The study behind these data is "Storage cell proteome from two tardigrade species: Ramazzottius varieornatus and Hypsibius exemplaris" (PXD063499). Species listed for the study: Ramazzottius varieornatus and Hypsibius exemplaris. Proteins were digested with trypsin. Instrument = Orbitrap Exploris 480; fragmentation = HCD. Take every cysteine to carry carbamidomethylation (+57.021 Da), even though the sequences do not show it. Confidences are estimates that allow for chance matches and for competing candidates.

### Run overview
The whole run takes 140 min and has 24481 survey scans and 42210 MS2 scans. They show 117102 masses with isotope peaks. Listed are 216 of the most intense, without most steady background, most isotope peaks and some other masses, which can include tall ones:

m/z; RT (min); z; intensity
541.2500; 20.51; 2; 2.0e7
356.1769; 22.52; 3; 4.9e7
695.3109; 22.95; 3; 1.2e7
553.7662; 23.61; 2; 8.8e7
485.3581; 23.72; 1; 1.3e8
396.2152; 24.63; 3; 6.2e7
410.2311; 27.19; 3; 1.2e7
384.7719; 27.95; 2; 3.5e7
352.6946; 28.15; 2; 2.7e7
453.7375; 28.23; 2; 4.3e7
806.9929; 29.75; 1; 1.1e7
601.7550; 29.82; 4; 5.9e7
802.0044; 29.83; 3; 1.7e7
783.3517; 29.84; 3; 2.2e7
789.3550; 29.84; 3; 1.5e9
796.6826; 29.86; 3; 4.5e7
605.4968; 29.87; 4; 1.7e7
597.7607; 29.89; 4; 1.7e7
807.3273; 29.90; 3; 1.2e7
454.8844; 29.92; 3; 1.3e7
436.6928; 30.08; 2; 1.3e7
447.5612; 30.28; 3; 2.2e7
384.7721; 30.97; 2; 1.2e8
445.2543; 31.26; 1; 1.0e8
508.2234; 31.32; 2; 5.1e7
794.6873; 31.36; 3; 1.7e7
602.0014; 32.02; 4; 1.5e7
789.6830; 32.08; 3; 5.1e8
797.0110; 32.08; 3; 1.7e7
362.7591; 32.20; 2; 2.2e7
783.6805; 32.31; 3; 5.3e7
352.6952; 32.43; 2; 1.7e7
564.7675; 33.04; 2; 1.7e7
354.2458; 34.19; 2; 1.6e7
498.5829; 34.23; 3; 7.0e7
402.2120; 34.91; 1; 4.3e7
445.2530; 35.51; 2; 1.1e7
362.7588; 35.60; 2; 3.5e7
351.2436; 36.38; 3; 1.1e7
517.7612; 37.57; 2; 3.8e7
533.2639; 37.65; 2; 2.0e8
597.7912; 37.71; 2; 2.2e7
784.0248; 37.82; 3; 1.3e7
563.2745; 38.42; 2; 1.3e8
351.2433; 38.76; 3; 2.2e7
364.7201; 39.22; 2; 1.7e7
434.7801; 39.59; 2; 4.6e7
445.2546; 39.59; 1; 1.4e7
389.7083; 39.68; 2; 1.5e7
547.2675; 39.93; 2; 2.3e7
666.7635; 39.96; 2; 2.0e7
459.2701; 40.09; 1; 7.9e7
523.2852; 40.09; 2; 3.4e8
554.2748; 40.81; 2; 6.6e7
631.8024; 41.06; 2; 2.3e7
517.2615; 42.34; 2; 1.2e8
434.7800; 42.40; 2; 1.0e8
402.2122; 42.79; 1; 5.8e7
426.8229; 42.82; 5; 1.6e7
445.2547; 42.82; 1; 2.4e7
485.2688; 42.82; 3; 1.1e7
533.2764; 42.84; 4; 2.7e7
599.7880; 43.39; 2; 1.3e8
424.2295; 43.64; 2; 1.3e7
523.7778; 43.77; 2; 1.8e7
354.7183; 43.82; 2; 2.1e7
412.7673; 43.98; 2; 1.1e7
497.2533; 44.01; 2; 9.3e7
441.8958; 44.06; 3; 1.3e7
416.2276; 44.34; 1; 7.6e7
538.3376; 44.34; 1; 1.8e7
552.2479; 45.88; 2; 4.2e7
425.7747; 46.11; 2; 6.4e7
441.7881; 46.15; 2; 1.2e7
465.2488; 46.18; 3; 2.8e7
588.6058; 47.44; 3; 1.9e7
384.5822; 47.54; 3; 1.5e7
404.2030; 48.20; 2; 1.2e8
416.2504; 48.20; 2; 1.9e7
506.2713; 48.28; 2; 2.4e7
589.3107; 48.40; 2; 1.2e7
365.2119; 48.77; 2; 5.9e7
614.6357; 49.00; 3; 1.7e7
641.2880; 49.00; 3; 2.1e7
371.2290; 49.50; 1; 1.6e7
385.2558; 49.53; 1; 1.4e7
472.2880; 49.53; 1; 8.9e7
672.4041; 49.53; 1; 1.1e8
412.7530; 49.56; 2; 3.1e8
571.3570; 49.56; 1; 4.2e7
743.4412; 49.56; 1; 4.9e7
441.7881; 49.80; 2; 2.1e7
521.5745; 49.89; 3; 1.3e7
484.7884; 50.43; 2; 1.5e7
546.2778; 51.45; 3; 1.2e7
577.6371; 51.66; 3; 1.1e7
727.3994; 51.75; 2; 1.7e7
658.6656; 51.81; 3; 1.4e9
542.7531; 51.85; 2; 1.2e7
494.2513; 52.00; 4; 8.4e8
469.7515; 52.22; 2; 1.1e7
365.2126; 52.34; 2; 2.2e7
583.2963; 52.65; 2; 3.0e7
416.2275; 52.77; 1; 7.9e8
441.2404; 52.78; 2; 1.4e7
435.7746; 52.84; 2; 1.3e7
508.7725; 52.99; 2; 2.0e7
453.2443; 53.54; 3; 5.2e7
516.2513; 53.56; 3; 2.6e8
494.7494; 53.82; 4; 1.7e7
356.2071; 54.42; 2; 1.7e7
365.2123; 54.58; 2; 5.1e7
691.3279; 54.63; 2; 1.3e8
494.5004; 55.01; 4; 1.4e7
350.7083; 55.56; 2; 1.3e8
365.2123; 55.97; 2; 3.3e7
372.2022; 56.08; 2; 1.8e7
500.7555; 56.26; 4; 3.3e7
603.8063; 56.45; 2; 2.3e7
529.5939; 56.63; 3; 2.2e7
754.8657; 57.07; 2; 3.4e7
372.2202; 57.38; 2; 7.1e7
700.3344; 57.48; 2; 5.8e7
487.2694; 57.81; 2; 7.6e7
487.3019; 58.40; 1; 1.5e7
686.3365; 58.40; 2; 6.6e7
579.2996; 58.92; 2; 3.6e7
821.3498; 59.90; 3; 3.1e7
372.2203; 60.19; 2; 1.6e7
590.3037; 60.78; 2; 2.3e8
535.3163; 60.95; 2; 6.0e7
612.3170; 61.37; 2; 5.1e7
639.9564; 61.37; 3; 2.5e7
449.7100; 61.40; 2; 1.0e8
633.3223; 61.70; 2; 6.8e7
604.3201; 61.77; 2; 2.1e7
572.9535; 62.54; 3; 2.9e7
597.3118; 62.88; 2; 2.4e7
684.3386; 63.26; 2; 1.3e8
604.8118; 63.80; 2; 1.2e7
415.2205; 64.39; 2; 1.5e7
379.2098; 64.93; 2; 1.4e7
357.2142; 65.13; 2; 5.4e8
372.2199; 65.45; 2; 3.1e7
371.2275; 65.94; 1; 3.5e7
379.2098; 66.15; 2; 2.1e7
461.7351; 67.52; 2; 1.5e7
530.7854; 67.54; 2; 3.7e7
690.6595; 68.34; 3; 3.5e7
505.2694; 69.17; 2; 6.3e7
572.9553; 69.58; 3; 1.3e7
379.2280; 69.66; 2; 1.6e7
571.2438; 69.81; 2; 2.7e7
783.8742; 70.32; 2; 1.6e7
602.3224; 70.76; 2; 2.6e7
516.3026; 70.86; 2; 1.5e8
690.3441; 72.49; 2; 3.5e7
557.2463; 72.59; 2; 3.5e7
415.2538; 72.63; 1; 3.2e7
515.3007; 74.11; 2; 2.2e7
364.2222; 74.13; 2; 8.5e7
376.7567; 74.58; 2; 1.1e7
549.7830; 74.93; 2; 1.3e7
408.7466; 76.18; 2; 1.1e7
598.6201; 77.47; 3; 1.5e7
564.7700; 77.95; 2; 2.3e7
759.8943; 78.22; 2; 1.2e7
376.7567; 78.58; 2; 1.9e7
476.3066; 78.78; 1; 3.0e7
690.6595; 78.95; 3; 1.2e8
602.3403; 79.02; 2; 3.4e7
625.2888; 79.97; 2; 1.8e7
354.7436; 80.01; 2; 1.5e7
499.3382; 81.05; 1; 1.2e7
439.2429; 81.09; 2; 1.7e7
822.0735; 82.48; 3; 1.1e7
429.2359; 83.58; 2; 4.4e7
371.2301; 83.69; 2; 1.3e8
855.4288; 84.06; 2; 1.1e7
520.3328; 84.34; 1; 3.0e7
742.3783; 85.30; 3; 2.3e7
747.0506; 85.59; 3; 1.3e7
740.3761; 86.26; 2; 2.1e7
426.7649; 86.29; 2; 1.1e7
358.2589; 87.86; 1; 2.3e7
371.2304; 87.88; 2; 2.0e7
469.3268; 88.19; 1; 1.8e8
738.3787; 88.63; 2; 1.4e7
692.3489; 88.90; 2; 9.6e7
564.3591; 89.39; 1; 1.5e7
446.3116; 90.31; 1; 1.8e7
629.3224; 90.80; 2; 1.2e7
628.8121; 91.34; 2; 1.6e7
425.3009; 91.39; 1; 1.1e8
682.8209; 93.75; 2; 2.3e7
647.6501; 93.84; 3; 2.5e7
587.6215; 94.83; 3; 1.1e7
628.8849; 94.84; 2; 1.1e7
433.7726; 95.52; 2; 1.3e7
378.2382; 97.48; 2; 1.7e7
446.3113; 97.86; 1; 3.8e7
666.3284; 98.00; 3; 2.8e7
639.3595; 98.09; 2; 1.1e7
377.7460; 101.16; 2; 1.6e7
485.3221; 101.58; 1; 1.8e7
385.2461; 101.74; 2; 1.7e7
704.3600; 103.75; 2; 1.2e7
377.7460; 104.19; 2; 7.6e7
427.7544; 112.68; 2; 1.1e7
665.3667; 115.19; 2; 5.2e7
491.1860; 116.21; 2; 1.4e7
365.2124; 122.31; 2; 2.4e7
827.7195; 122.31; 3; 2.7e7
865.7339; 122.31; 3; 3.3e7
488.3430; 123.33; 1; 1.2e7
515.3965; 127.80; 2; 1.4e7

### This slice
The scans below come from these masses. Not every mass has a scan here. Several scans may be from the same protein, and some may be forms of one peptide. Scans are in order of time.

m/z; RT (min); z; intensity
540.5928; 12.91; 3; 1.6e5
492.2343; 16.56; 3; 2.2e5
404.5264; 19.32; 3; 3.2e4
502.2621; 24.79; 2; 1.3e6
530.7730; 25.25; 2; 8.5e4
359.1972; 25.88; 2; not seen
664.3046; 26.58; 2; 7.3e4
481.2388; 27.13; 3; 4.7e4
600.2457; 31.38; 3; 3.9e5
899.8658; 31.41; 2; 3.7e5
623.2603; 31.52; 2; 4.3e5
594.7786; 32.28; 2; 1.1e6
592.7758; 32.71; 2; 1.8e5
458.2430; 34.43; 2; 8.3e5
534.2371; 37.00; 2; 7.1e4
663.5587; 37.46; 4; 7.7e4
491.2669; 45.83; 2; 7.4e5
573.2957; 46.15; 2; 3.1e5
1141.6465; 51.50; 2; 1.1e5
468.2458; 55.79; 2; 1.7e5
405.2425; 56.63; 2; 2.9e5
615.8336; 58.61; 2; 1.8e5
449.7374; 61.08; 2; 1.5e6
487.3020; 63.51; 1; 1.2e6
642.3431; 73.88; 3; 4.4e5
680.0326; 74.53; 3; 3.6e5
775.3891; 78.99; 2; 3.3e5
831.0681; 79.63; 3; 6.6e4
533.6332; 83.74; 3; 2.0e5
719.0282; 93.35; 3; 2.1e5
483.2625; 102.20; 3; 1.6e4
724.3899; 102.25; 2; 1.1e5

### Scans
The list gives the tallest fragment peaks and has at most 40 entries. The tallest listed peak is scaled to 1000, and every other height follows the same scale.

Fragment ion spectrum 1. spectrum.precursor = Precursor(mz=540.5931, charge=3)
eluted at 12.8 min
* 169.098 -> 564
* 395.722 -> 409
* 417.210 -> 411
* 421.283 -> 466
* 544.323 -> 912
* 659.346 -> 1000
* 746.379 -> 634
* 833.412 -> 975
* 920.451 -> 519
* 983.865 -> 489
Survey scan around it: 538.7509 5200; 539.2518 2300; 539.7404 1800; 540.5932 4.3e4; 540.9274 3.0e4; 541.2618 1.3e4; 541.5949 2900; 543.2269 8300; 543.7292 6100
Marked peaks:
544.323,y5
659.346,y6 +D
746.379,y7 +S
833.412,y8 +S
417.210,y8²⁺
920.451,y9 +S
169.098,b2 +PA
Ranking:
1) PASATSGGASSSDGSRPK, 0.90

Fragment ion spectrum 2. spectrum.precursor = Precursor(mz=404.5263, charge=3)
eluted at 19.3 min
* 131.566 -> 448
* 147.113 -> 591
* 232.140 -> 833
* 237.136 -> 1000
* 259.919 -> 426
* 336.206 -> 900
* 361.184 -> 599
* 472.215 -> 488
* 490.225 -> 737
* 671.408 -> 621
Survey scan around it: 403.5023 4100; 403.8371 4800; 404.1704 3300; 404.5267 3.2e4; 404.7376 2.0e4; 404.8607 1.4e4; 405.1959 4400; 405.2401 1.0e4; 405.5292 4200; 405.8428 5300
Marked peaks:
232.140,y2 +GR
361.184,y3 +E
490.225,y4 +E
237.136,b2 +VH
336.206,b3 +V
472.215,y4-H2O
Ranking:
1) VHVEQEEEGR, 0.95

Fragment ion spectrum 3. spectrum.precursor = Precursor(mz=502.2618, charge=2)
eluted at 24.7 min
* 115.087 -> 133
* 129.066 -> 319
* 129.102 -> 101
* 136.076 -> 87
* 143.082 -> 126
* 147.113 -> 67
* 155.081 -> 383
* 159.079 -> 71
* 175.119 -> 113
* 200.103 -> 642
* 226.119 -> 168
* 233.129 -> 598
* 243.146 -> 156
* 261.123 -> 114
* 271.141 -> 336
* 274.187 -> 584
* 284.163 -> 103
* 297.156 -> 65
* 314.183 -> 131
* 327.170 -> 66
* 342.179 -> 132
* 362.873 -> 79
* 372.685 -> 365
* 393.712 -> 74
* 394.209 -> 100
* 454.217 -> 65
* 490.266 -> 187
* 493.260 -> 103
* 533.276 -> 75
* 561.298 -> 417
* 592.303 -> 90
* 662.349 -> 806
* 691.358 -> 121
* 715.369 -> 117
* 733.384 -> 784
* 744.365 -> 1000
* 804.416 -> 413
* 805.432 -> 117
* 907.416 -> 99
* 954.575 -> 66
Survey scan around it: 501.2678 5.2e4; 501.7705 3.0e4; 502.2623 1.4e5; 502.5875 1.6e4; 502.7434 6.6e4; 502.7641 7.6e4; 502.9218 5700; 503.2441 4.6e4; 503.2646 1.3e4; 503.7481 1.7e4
Marked peaks:
175.119,y1 +R
274.187,y2 +V
490.266,y4 +TD
561.298,y5 +A
662.349,y6 +T
733.384,y7 +A
804.416,y8 +A
129.066,b2 +AG
200.103,b3 +A
271.141,b4 +A
342.179,b5 +A
715.369,y7-H2O
393.712,y8-H2O²⁺
243.146,a4
314.183,a5
493.260,precursor-H2O²⁺
115.087,int. AA-CO
143.082,int. AA
Ranking:
1) AGAAATATDVR, 0.99

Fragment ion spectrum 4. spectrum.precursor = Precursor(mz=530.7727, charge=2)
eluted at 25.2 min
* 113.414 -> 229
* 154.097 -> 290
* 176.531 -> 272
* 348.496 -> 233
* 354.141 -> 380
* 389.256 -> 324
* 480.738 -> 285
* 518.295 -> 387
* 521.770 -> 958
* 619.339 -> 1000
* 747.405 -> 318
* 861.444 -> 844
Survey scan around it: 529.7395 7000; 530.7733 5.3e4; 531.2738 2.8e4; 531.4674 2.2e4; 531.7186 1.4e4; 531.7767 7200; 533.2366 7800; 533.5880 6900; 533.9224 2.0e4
Marked peaks:
389.256,y3 +ITR
518.295,y4 +E
619.339,y5 +T
747.405,y7 +GA
861.444,y8 +N
354.141,b4-NH3
521.770,precursor-H2O²⁺
Ranking:
1) QANGATEITR, 0.99

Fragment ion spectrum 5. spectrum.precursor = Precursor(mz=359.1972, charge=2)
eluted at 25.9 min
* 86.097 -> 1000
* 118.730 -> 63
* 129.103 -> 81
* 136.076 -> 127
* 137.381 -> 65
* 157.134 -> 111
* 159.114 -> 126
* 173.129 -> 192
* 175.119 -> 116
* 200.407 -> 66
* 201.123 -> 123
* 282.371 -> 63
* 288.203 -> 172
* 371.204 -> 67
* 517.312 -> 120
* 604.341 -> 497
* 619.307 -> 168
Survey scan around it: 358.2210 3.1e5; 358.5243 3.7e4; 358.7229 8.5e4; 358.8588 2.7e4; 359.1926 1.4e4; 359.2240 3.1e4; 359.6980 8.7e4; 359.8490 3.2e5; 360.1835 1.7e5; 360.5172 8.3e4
Marked peaks: no ion series assigned
Ranking: none found

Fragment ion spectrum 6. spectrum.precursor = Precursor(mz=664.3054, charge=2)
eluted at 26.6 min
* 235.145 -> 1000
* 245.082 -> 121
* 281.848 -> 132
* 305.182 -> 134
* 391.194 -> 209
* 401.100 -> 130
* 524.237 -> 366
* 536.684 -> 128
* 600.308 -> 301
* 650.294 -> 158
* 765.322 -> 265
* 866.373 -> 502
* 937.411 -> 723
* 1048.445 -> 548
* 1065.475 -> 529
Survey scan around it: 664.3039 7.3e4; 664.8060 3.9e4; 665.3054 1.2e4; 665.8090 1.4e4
Marked peaks:
305.182,y3 +ASK
650.294,y6 +ESE
765.322,y7 +D
866.373,y8 +T
937.411,y9 +A
1065.475,y10 +Q
391.194,b3 +YVQ
1048.445,y10-NH3
524.237,y10-H2O²⁺
235.145,a2
Ranking:
1) YVQATDESEASK, 0.99

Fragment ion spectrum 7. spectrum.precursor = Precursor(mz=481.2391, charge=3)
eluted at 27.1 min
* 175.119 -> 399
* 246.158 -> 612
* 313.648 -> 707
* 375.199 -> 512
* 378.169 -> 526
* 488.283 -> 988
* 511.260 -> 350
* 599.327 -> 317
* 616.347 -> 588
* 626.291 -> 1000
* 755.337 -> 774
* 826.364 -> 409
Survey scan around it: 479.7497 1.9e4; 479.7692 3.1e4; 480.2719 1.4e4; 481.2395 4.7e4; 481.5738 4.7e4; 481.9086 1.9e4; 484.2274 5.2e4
Marked peaks:
175.119,y1 +R
246.158,y2 +A
375.199,y3 +E
488.283,y4 +I
616.347,y5 +Q
511.260,b4
626.291,b5 +D
313.648,b5²⁺
755.337,b6 +E
378.169,b6²⁺
826.364,b7 +A
Ranking:
1) PRQEDEAQIEAR, 0.99

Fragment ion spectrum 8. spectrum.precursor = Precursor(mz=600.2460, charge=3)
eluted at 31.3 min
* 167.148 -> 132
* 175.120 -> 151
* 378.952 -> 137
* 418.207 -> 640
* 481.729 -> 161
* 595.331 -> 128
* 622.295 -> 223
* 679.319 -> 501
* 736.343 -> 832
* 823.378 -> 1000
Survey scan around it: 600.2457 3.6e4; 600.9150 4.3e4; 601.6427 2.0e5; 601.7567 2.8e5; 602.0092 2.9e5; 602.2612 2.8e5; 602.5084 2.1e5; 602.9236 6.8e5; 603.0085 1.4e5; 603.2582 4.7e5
Marked peaks:
175.120,y1 +R
418.207,y4 +GGE
622.295,y6 +GF
679.319,y7 +G
736.343,y8 +G
823.378,y9 +S
Ranking:
1) SGNNEGDSSQSGGGFGGER, 0.90

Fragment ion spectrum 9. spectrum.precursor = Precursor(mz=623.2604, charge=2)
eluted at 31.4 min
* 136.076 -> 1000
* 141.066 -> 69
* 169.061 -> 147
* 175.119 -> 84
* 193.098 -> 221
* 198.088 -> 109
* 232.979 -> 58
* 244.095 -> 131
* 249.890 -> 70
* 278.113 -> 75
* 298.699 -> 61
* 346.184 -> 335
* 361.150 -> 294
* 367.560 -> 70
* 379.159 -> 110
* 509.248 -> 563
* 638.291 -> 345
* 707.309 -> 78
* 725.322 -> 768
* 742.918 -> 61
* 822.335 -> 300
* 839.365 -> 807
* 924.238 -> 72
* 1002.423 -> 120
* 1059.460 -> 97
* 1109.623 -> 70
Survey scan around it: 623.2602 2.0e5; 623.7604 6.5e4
Marked peaks:
175.119,y1 +R
346.184,y3 +GN
509.248,y4 +Y
638.291,y5 +E
725.322,y6 +S
839.365,y7 +N
1002.423,y8 +Y
1059.460,y9 +G
244.095,b3 +EGG
707.309,y6-H2O
822.335,y7-NH3
169.061,b2-H2O
278.113,int. YN
136.076,Y immonium
Ranking:
1) EGGYNSEYGNR, 0.99

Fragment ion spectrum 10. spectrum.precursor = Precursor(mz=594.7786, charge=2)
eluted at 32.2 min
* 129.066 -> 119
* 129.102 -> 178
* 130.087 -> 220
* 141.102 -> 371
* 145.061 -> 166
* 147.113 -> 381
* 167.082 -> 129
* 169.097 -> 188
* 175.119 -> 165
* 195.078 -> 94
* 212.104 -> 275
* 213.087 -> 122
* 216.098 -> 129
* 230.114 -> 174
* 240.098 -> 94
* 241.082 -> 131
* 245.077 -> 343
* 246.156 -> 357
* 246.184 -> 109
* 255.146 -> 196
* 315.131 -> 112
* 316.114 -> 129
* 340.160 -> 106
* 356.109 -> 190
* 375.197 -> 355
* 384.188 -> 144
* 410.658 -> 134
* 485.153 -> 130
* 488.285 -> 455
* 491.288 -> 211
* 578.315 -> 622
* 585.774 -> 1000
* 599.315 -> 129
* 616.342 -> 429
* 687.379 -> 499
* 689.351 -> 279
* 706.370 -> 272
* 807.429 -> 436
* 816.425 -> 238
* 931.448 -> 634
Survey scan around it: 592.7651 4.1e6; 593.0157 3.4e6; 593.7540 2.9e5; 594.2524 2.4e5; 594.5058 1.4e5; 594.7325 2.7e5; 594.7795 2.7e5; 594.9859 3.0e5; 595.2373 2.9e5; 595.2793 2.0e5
Relative to scan 7, the neutral mass is about 253.15 Da lighter. Shared peaks include scan 7's y1, y2, y3, y4 and y5.
Marked peaks:
175.119,y1 +R
246.156,y2 +A
375.197,y3 +E
488.285,y4 +I
616.342,y5 +Q
687.379,y6 +A
816.425,y7 +E
931.448,y8 +D
599.315,y5-NH3
240.098,b2-H2O
241.082,b2-NH3
356.109,b3-NH3
485.153,b4-NH3
230.114,a2
585.774,precursor-H2O²⁺
245.077,int. ED
316.114,int. DEA
Ranking:
1) QEDEAQIEAR, 0.99

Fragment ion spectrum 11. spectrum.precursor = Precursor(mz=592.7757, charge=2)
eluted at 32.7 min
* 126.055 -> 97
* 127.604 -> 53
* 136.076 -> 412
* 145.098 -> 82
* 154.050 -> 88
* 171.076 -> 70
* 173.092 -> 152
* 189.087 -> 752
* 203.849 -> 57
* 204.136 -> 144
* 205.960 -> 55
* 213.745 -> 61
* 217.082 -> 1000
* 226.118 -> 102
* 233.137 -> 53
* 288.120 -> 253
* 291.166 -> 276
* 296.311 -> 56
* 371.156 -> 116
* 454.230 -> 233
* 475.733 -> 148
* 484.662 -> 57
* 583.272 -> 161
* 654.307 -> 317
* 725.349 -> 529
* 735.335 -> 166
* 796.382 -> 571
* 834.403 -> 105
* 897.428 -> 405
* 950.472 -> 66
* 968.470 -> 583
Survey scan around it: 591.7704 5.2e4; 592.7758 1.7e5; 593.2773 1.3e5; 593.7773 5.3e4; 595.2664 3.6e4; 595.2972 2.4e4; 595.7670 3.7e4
Marked peaks:
204.136,y2 +GK
291.166,y3 +S
454.230,y4 +Y
583.272,y5 +E
654.307,y6 +A
725.349,y7 +A
796.382,y8 +A
897.428,y9 +T
968.470,y10 +A
217.082,b2 +SE
288.120,b3 +A
950.472,y10-H2O
475.733,y10-H2O²⁺
371.156,b4-H2O
189.087,a2
145.098,int. AT-CO
173.092,int. AT
136.076,Y immonium
Ranking:
1) SEATAAAEYSGK, 0.99

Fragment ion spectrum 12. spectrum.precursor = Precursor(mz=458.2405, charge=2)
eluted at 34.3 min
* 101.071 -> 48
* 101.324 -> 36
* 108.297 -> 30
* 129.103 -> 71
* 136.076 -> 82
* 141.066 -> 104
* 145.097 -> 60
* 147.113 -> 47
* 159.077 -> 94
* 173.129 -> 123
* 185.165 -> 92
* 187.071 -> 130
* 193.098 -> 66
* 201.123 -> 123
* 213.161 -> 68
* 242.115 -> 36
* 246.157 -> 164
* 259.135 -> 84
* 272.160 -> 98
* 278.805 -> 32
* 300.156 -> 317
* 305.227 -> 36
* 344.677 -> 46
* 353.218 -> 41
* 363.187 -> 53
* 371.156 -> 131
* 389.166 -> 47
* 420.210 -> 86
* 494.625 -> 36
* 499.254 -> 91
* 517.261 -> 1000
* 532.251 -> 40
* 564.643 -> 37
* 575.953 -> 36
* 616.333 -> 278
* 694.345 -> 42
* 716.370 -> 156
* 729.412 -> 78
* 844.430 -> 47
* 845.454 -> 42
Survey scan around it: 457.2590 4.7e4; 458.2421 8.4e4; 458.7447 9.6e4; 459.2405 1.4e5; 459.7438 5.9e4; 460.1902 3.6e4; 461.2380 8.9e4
Marked peaks:
147.113,y1 +K
363.187,y3 +SE
420.210,y4 +G
517.261,y5 +P
259.135,y5²⁺
616.333,y6 +V
729.412,y7 +I
187.071,b2 +AD
300.156,b3 +I
129.103,y1-H2O
499.254,y5-H2O
159.077,a2
272.160,a3
185.165,int. IV-CO
213.161,int. IV
242.115,int. PGS
371.156,int. PGSE
Ranking:
1) ADIVPGSEK, 0.90

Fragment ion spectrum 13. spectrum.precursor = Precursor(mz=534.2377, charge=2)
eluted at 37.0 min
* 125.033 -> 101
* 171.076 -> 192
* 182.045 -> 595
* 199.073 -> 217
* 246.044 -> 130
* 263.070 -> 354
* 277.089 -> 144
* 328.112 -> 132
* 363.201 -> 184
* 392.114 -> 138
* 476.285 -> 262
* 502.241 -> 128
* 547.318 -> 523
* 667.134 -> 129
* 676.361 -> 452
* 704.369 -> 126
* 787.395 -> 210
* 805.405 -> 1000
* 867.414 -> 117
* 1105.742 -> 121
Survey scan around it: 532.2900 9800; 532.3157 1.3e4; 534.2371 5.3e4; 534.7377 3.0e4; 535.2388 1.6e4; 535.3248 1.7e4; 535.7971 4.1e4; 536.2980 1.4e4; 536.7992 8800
Marked peaks:
363.201,y3 +TSR
476.285,y4 +L
547.318,y5 +A
676.361,y6 +E
805.405,y7 +E
263.070,b2 +DM(+15.99)
392.114,b3 +E
787.395,y7-H2O
199.073,b2-CH4SO
328.112,b3-CH4SO
502.241,precursor-CH4SO²⁺
Ranking:
1) DM(+15.99)EEALTSR, 0.99

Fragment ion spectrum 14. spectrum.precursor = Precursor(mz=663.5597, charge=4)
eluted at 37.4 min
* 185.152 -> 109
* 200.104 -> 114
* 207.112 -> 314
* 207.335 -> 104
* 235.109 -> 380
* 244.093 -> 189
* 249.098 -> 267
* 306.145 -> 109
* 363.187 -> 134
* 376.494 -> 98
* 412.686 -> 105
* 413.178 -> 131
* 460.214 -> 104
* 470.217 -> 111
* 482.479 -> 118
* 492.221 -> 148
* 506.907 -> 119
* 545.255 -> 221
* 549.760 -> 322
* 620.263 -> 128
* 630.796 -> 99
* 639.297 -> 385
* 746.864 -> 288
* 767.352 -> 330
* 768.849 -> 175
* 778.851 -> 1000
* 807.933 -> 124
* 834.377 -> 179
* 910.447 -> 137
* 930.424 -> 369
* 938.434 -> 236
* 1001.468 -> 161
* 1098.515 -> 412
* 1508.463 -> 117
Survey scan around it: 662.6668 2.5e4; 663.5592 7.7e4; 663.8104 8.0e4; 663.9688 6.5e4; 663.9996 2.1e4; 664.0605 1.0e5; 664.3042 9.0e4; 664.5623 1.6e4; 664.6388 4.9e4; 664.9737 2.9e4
Marked peaks:
363.187,y3 +SEK
492.221,y4 +E
639.297,y5 +F
767.352,y6 +Q
930.424,y7 +Y
1001.468,y8 +A
1098.515,y9 +P
549.760,y9²⁺
249.098,b2-NH3
412.686,b8-H2O²⁺
413.178,b8-NH3²⁺
938.434,b9-NH3
768.849,b14-NH3²⁺
207.112,int. AY-CO
235.109,int. AY
Ranking:
1) QHTSHGHGLPKDEEPAYQFESEK, 0.90

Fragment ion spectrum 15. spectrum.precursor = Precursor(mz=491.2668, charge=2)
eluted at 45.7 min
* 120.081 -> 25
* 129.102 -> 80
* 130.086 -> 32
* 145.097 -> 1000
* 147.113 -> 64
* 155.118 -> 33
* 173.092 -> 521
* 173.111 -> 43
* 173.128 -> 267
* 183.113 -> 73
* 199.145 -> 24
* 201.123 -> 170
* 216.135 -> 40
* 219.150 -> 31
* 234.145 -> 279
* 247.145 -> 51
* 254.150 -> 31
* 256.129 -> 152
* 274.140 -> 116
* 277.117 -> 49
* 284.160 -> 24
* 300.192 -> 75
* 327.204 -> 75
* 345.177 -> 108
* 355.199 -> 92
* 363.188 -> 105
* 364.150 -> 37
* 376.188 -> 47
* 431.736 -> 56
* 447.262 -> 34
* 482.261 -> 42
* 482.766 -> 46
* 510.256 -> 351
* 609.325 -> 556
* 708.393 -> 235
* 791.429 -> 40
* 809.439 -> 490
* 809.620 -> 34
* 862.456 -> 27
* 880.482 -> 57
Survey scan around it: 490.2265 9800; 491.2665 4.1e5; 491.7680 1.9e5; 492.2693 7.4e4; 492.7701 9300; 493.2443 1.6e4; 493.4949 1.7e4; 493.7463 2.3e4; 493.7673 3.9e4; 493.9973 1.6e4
Marked peaks:
147.113,y1 +K
234.145,y2 +S
363.188,y3 +E
510.256,y4 +F
609.325,y5 +V
708.393,y6 +V
809.439,y7 +T
880.482,y8 +A
173.092,b2 +TA
274.140,b3 +T
129.102,y1-H2O
130.086,y1-NH3
216.135,y2-H2O
345.177,y3-H2O
791.429,y7-H2O
431.736,y8-H2O²⁺
256.129,b3-H2O
355.199,b4-H2O
145.097,a2
482.261,precursor-H2O²⁺
173.128,int. TV-CO
183.113,int. TV-H2O
199.145,int. VV
201.123,int. TV
219.150,int. VF-CO
247.145,int. VF
277.117,int. FE
300.192,int. TVV
364.150,int. FES
376.188,int. VFE
447.262,int. TVVF
120.081,F immonium
482.766,precursor-H2O²⁺ isotope
Ranking:
1) TATVVFESK, 0.99

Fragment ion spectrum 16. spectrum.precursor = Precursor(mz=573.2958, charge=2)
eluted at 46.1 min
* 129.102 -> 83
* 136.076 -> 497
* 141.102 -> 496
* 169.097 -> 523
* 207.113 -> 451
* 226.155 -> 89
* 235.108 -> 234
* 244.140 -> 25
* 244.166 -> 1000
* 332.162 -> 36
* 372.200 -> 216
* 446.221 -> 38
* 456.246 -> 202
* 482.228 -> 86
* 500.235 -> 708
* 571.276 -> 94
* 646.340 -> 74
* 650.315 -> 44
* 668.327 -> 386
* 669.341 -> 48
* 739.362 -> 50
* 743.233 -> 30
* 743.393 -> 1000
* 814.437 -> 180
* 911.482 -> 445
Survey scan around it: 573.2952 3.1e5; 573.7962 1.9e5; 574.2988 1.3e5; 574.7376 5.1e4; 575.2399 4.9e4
Marked peaks:
244.166,y2 +PK
446.221,y4 +SD
646.340,y6 +SI
743.393,y7 +P
372.200,y7²⁺
814.437,y8 +A
911.482,y9 +P
456.246,y9²⁺
235.108,b2 +YA
332.162,b3 +P
129.102,y1-H2O
226.155,y2-H2O
207.113,a2
141.102,int. AP-CO
169.097,int. AP
500.235,int. PSISD
136.076,Y immonium
Ranking:
1) YAPAPSISDPK, 0.99

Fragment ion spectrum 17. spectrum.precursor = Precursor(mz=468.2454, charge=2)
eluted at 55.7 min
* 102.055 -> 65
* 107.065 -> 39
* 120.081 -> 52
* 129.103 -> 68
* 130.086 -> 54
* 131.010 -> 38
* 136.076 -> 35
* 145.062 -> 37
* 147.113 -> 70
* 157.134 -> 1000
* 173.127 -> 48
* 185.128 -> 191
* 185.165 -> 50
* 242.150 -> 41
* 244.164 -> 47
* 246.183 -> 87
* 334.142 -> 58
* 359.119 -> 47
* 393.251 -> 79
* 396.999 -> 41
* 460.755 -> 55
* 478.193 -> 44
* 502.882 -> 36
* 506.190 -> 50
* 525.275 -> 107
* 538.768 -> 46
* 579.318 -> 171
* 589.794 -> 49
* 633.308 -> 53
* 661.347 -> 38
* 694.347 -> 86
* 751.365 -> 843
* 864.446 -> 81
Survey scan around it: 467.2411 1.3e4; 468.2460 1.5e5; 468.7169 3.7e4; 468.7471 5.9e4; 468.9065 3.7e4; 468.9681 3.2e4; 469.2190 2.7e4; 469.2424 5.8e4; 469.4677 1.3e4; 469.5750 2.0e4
Marked peaks:
147.113,y1 +K
246.183,y2 +V
393.251,y3 +F
579.318,y5 +GE
694.347,y6 +D
751.365,y7 +G
864.446,y8 +L
185.128,b2 +AL
242.150,b3 +G
129.103,y1-H2O
130.086,y1-NH3
157.134,a2
334.142,int. GEF
359.119,int. GDGE
102.055,E immonium
120.081,F immonium
Ranking:
1) ALGDGEFVK, 0.99

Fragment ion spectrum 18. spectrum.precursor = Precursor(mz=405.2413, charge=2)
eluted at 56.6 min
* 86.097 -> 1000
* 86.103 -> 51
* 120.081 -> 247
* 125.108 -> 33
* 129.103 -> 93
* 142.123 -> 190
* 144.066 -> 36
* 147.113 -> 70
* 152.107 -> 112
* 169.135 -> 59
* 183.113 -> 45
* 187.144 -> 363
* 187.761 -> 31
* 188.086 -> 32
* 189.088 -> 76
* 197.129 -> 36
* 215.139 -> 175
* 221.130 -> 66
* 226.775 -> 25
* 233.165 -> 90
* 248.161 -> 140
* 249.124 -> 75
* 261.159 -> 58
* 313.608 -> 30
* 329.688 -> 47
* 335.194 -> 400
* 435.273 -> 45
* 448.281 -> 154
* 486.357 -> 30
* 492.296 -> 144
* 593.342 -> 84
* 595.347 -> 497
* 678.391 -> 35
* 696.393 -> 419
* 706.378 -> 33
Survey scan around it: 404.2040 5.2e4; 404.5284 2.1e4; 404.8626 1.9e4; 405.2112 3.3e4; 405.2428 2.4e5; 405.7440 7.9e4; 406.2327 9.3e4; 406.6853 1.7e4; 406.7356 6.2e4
Marked peaks:
147.113,y1 +K
248.161,y2 +T
335.194,y3 +S
448.281,y4 +I
595.347,y5 +F
696.393,y6 +T
215.139,b2 +LT
129.103,y1-H2O
678.391,y6-H2O
197.129,b2-H2O
187.144,a2
189.088,int. ST
221.130,int. TF-CO
233.165,int. FI-CO
249.124,int. TF
261.159,int. FI
86.097,L/I immonium
120.081,F immonium
Ranking:
1) LTFISTK, 0.98

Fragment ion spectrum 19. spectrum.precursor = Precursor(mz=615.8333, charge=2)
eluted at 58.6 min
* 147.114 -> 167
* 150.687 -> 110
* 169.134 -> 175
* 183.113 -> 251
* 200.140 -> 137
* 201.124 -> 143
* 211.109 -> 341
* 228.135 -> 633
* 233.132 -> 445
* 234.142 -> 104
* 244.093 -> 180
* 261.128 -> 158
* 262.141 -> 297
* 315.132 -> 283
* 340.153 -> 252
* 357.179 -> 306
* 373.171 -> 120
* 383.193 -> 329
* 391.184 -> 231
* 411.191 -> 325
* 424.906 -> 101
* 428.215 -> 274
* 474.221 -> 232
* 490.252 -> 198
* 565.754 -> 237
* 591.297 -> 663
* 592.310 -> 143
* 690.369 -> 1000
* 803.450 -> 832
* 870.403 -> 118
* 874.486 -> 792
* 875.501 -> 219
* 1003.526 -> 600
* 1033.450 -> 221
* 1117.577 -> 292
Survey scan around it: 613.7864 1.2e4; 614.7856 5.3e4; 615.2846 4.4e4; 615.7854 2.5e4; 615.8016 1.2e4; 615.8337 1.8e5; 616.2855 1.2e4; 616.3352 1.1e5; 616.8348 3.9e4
Marked peaks:
147.114,y1 +K
262.141,y2 +D
391.184,y3 +E
490.252,y4 +V
591.297,y5 +T
690.369,y6 +V
803.450,y7 +I
874.486,y8 +A
1003.526,y9 +E
1117.577,y10 +N
228.135,b2 +LN
357.179,b3 +E
428.215,b4 +A
373.171,y3-H2O
211.109,b2-NH3
340.153,b3-NH3
411.191,b4-NH3
200.140,a2
183.113,int. VT-H2O
201.124,int. VT
244.093,int. NE
315.132,int. NEA
Ranking:
1) LNEAIVTVEDK, 0.99

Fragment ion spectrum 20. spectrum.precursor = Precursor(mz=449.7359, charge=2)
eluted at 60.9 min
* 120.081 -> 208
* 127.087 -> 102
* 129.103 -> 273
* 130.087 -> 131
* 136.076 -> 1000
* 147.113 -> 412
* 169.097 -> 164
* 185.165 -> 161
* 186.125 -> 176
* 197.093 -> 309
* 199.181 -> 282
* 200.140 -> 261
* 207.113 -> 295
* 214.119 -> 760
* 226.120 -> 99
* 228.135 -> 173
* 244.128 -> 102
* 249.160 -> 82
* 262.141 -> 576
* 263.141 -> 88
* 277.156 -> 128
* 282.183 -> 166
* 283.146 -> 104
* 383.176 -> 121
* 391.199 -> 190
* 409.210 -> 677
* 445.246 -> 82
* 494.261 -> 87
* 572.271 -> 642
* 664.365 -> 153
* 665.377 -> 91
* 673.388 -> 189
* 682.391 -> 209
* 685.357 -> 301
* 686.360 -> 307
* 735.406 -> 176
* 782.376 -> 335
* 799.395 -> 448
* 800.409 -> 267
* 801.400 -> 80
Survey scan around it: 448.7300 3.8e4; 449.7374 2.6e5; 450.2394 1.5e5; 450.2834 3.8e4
Marked peaks:
147.113,y1 +K
262.141,y2 +D
409.210,y3 +F
572.271,y4 +Y
685.357,y5 +L
799.395,y6 +N
214.119,b2 +VN
129.103,y1-H2O
130.087,y1-NH3
244.128,y2-H2O
391.199,y3-H2O
782.376,y6-NH3
197.093,b2-NH3
186.125,a2
200.140,int. NL-CO
228.135,int. NL
249.160,int. LY-CO
277.156,int. LY
120.081,F immonium
136.076,Y immonium
Ranking:
1) VNLYFDK, 0.50
2) VNIYFDK, 0.50

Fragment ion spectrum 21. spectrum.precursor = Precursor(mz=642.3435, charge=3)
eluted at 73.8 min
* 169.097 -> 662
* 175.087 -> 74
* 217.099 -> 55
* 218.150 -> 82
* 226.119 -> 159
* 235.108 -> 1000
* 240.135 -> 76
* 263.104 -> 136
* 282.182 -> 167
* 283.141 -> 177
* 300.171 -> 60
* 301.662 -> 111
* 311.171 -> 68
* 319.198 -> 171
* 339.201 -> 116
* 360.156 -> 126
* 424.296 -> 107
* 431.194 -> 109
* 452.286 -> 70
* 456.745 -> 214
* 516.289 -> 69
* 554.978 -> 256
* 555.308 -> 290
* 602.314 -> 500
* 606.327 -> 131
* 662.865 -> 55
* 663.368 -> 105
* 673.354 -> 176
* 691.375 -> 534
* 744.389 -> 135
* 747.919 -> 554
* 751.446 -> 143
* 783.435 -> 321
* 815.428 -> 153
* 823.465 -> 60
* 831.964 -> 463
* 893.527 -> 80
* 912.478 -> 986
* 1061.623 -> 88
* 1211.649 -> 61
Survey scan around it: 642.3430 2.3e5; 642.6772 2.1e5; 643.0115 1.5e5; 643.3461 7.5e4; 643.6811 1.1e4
Marked peaks:
218.150,y2 +AK
319.198,y3 +T
602.314,y6 +PAD
301.662,y6²⁺
673.354,y7 +A
744.389,y8 +A
815.428,y9 +A
912.478,y10 +P
456.745,y10²⁺
1211.649,y13 +GNK
606.327,y13²⁺
662.865,y14²⁺ +L
691.375,y15²⁺ +G
747.919,y16²⁺ +L
783.435,y17²⁺ +A
831.964,y18²⁺ +P
554.978,y18³⁺
263.104,b2 +DF
360.156,b3 +P
431.194,b4 +A
235.108,a2
169.097,int. PA
240.135,int. PAA
282.182,int. PAL
311.171,int. PAAA
339.201,int. PALG
452.286,int. PALGL
555.308,y18³⁺ isotope
Ranking:
1) DFPALGLGNKPAAAPADTAK, 0.99

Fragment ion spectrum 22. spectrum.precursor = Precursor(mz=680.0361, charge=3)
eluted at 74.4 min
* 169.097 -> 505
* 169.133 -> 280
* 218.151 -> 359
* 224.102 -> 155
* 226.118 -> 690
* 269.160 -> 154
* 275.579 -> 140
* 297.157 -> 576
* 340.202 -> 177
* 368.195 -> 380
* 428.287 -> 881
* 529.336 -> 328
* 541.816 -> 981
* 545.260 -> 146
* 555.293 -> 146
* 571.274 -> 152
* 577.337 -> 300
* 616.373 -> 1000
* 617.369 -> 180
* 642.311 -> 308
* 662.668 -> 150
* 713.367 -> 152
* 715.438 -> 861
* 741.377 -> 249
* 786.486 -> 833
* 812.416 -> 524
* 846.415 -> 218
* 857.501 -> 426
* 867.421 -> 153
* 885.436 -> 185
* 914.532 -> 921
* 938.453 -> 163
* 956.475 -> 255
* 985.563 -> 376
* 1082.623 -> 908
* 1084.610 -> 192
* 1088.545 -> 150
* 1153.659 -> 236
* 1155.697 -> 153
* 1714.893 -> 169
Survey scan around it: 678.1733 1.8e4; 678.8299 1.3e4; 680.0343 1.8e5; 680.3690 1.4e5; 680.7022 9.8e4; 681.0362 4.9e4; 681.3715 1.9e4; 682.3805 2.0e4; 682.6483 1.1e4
Marked peaks:
218.151,y2 +AK
428.287,y4 +PL
529.336,y5 +T
616.373,y6 +S
715.438,y7 +V
786.486,y8 +A
857.501,y9 +A
914.532,y10 +G
985.563,y11 +A
1082.623,y12 +P
541.816,y12²⁺
1153.659,y13 +A
577.337,y13²⁺
885.436,b10
956.475,b11 +A
224.102,b3-H2O
867.421,b10-H2O
938.453,b11-H2O
169.097,int. AP
226.118,int. PAG
297.157,int. APAG
368.195,int. PAGAA
571.274,int. PVSTAD
Ranking:
1) GSPVSTADAVAPAGAAVSTPLAK, 0.99

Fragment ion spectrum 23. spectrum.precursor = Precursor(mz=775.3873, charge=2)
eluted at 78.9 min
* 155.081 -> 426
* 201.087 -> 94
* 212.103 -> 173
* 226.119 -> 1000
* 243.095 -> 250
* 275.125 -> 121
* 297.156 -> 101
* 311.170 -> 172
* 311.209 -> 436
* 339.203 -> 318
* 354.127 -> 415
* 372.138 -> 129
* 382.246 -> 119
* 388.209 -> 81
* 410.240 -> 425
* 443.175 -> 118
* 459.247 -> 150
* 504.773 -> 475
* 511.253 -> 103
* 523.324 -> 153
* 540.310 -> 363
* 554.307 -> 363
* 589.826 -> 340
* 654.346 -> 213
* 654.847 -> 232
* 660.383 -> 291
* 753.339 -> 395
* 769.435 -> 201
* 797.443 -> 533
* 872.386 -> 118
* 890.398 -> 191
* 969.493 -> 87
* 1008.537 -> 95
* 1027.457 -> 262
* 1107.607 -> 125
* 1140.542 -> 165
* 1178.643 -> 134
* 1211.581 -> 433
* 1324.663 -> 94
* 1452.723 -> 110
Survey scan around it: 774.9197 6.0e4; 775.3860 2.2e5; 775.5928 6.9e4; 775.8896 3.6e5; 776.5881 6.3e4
Marked peaks: no ion series assigned
Ranking: no confident match

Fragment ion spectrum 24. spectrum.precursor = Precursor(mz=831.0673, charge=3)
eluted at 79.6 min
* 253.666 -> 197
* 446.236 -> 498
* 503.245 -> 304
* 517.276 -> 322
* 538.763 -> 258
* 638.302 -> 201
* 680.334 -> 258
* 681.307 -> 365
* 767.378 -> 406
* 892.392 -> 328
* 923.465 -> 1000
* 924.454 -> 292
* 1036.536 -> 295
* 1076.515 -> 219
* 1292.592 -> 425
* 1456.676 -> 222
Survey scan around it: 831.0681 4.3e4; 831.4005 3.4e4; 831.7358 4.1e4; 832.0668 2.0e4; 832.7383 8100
Marked peaks:
446.236,y4
517.276,y5 +A
680.334,y6 +Y
767.378,y7 +S
923.465,y9 +GV
1036.536,y10 +L
681.307,b6
892.392,b8 +PN
503.245,b9²⁺ +L
1076.515,b10 +A
538.763,b10²⁺
1292.592,b12 +SE
Ranking:
1) HGTQQEPNLASEYLGVSYAPSSR, 0.99

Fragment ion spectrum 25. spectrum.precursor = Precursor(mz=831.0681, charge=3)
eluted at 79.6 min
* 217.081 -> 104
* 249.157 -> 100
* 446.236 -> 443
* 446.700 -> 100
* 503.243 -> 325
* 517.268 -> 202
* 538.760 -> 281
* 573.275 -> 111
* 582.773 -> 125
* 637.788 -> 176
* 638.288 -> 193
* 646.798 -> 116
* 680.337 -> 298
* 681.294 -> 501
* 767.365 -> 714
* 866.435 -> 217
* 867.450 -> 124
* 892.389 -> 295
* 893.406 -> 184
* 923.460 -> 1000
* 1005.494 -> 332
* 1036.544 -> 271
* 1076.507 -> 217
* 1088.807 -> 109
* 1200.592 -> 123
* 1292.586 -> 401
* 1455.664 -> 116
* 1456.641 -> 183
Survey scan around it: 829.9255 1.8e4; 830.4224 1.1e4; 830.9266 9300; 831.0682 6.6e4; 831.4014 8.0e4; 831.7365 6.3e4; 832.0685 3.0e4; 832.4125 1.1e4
The same precursor as scan 24 and at about the same time. Shared peaks include scan 24's b10²⁺, b12, y4, y5, y6, y7, y9 and y10.
Marked peaks:
446.236,y4
517.268,y5 +A
680.337,y6 +Y
767.365,y7 +S
866.435,y8 +V
923.460,y9 +G
1036.544,y10 +L
681.294,b6
892.389,b8 +PN
446.700,b8²⁺
503.243,b9²⁺ +L
1076.507,b10 +A
538.760,b10²⁺
1292.586,b12 +SE
646.798,b12²⁺
1455.664,b13 +Y
573.275,b11-H2O²⁺
637.788,b12-H2O²⁺
638.288,b12-NH3²⁺
217.081,int. SE
Ranking:
1) HGTQQEPNLASEYLGVSYAPSSR, 0.99

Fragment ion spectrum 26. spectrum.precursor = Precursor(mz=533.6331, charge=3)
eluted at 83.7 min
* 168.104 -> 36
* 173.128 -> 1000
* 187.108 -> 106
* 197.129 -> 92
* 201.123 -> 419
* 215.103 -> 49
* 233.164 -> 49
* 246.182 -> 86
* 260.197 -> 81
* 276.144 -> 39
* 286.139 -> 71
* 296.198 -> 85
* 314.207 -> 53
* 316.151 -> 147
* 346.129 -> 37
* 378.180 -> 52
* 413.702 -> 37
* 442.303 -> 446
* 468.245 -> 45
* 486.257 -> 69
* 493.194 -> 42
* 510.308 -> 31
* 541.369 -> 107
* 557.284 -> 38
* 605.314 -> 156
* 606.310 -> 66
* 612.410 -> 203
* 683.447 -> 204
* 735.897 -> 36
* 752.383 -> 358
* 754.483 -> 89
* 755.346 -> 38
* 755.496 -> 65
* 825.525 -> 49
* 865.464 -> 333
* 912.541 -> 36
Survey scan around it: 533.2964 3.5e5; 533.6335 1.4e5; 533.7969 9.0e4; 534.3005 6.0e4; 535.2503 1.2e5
Marked peaks:
246.182,y2 +VK
173.128,y3²⁺ +V
442.303,y4 +P
541.369,y5 +V
612.410,y6 +A
683.447,y7 +A
754.483,y8 +A
825.525,y9 +A
201.123,b2 +SL
316.151,b3 +D
486.257,b5 +VA
468.245,b5-H2O
187.108,int. DV-CO
197.129,int. VP
215.103,int. DV
286.139,int. DVA
296.198,int. VPV
Ranking:
1) SLDVAAESAAAAVPVVK picked at isotope +1, 0.99

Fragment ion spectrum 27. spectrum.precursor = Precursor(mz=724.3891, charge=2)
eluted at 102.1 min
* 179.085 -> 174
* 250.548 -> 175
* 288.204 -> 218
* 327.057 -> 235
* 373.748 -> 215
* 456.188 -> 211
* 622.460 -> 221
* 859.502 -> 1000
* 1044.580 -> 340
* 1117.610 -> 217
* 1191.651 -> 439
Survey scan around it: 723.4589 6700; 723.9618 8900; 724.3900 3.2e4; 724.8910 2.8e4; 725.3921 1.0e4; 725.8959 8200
Marked peaks:
288.204,y2 +LR
859.502,y7
1044.580,y9 +NA
1191.651,y10 +F
Ranking:
1) QQFNAPLFVDLR, 0.90

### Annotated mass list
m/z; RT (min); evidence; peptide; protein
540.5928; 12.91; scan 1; PASATSGGASSSDGSRPK; Hyaluronan/mRNA-binding protein domain-containing protein (A0A1W0WAC0)
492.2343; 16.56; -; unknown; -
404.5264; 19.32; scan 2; VHVEQEEEGR; Hyaluronan/mRNA-binding protein domain-containing protein (A0A1W0WAC0)
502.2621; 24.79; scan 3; AGAAATATDVR; Hyaluronan/mRNA-binding protein domain-containing protein (A0A1W0WAC0)
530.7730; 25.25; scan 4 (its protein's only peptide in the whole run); QANGATEITR; Uncharacterized protein (A0A1W0X8B2) (rests on one peptide)
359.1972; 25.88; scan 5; unknown; -
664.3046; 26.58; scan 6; YVQATDESEASK; ADF-H domain-containing protein (A0A1D1UQ94)
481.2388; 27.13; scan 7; PRQEDEAQIEAR; Hyaluronan/mRNA-binding protein domain-containing protein (A0A1W0WAC0)
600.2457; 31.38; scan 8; SGNNEGDSSQSGGGFGGER; Hyaluronan/mRNA-binding protein domain-containing protein (A0A1W0WAC0)
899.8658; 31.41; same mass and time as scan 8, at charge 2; SGNNEGDSSQSGGGFGGER; Hyaluronan/mRNA-binding protein domain-containing protein (A0A1W0WAC0)
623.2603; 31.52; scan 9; EGGYNSEYGNR; Hyaluronan/mRNA-binding protein domain-containing protein (A0A1W0WAC0)
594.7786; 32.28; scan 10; QEDEAQIEAR; Hyaluronan/mRNA-binding protein domain-containing protein (A0A1W0WAC0)
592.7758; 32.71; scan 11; SEATAAAEYSGK; Phosphoenolpyruvate carboxykinase [GTP] (A0A1W0X1U7)
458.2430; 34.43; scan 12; ADIVPGSEK; TEP1-F (A0A1D1VMF5)
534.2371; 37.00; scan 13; DM(+15.99)EEALTSR; Phosphoenolpyruvate carboxykinase [GTP] (A0A1W0X1U7)
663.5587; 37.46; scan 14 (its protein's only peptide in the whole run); QHTSHGHGLPKDEEPAYQFESEK; Uncharacterized protein (A0A1D1VYP7) (rests on one peptide)
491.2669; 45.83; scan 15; TATVVFESK; Hyaluronan/mRNA-binding protein domain-containing protein (A0A1W0WAC0)
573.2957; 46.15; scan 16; YAPAPSISDPK; Hyaluronan/mRNA-binding protein domain-containing protein (A0A1W0WAC0)
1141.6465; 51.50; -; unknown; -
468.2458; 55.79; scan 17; ALGDGEFVK; Phosphoenolpyruvate carboxykinase [GTP] (A0A1W0X1U7)
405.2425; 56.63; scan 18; LTFISTK; Phosphoenolpyruvate carboxykinase [GTP] (A0A1W0X1U7)
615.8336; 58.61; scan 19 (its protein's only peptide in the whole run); LNEAIVTVEDK; Tumor protein D52 (A0A1D1VYC3) (rests on one peptide)
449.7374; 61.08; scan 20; VNLYFDK (I or L uncertain); TEP1-F (A0A1D1VMF5)
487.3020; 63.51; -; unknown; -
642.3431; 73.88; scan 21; DFPALGLGNKPAAAPADTAK; Hyaluronan/mRNA-binding protein domain-containing protein (A0A1W0WAC0)
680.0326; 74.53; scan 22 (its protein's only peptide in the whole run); GSPVSTADAVAPAGAAVSTPLAK; Uncharacterized protein (A0A1W0X5I9) (rests on one peptide)
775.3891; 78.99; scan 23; unknown; -
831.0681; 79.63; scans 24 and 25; HGTQQEPNLASEYLGVSYAPSSR; Hyaluronan/mRNA-binding protein domain-containing protein (A0A1W0WAC0)
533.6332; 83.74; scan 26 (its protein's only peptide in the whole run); SLDVAAESAAAAVPVVK picked at isotope +1; Uncharacterized protein (A0A1W0X5I9) (rests on one peptide)
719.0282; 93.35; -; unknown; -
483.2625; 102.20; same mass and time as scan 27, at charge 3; QQFNAPLFVDLR; TEP1-F (A0A1D1VMF5)
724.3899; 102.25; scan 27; QQFNAPLFVDLR; TEP1-F (A0A1D1VMF5)

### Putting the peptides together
- Scans 1, 2, 3, 7, 8, 9, 10, 15, 16, 21, 24 and 25: 11 peptides of Hyaluronan/mRNA-binding protein domain-containing protein (BV898_13592, A0A1W0WAC0). These scans cover residues 59-69, 96-113, 175-193, 284-294, 399-410, 458-466, 468-477, 481-503 and 575-605 of its 611 residues.
- Scans 11, 13, 17 and 18: 4 peptides of Phosphoenolpyruvate carboxykinase [GTP] (BV898_04654, A0A1W0X1U7). These scans cover residues 135-141, 166-174, 228-236 and 509-520 of its 672 residues.
- Scans 12, 20 and 27: 3 peptides of TEP1-F (RvY_13322, A0A1D1VMF5, Ramazzottius varieornatus). These scans cover residues 948-959, 975-983 and 1435-1441 of its 1512 residues.
- Scans 22 and 26: 2 peptides of Uncharacterized protein (BV898_03417, A0A1W0X5I9). These scans cover residues 218-257 of its 269 residues.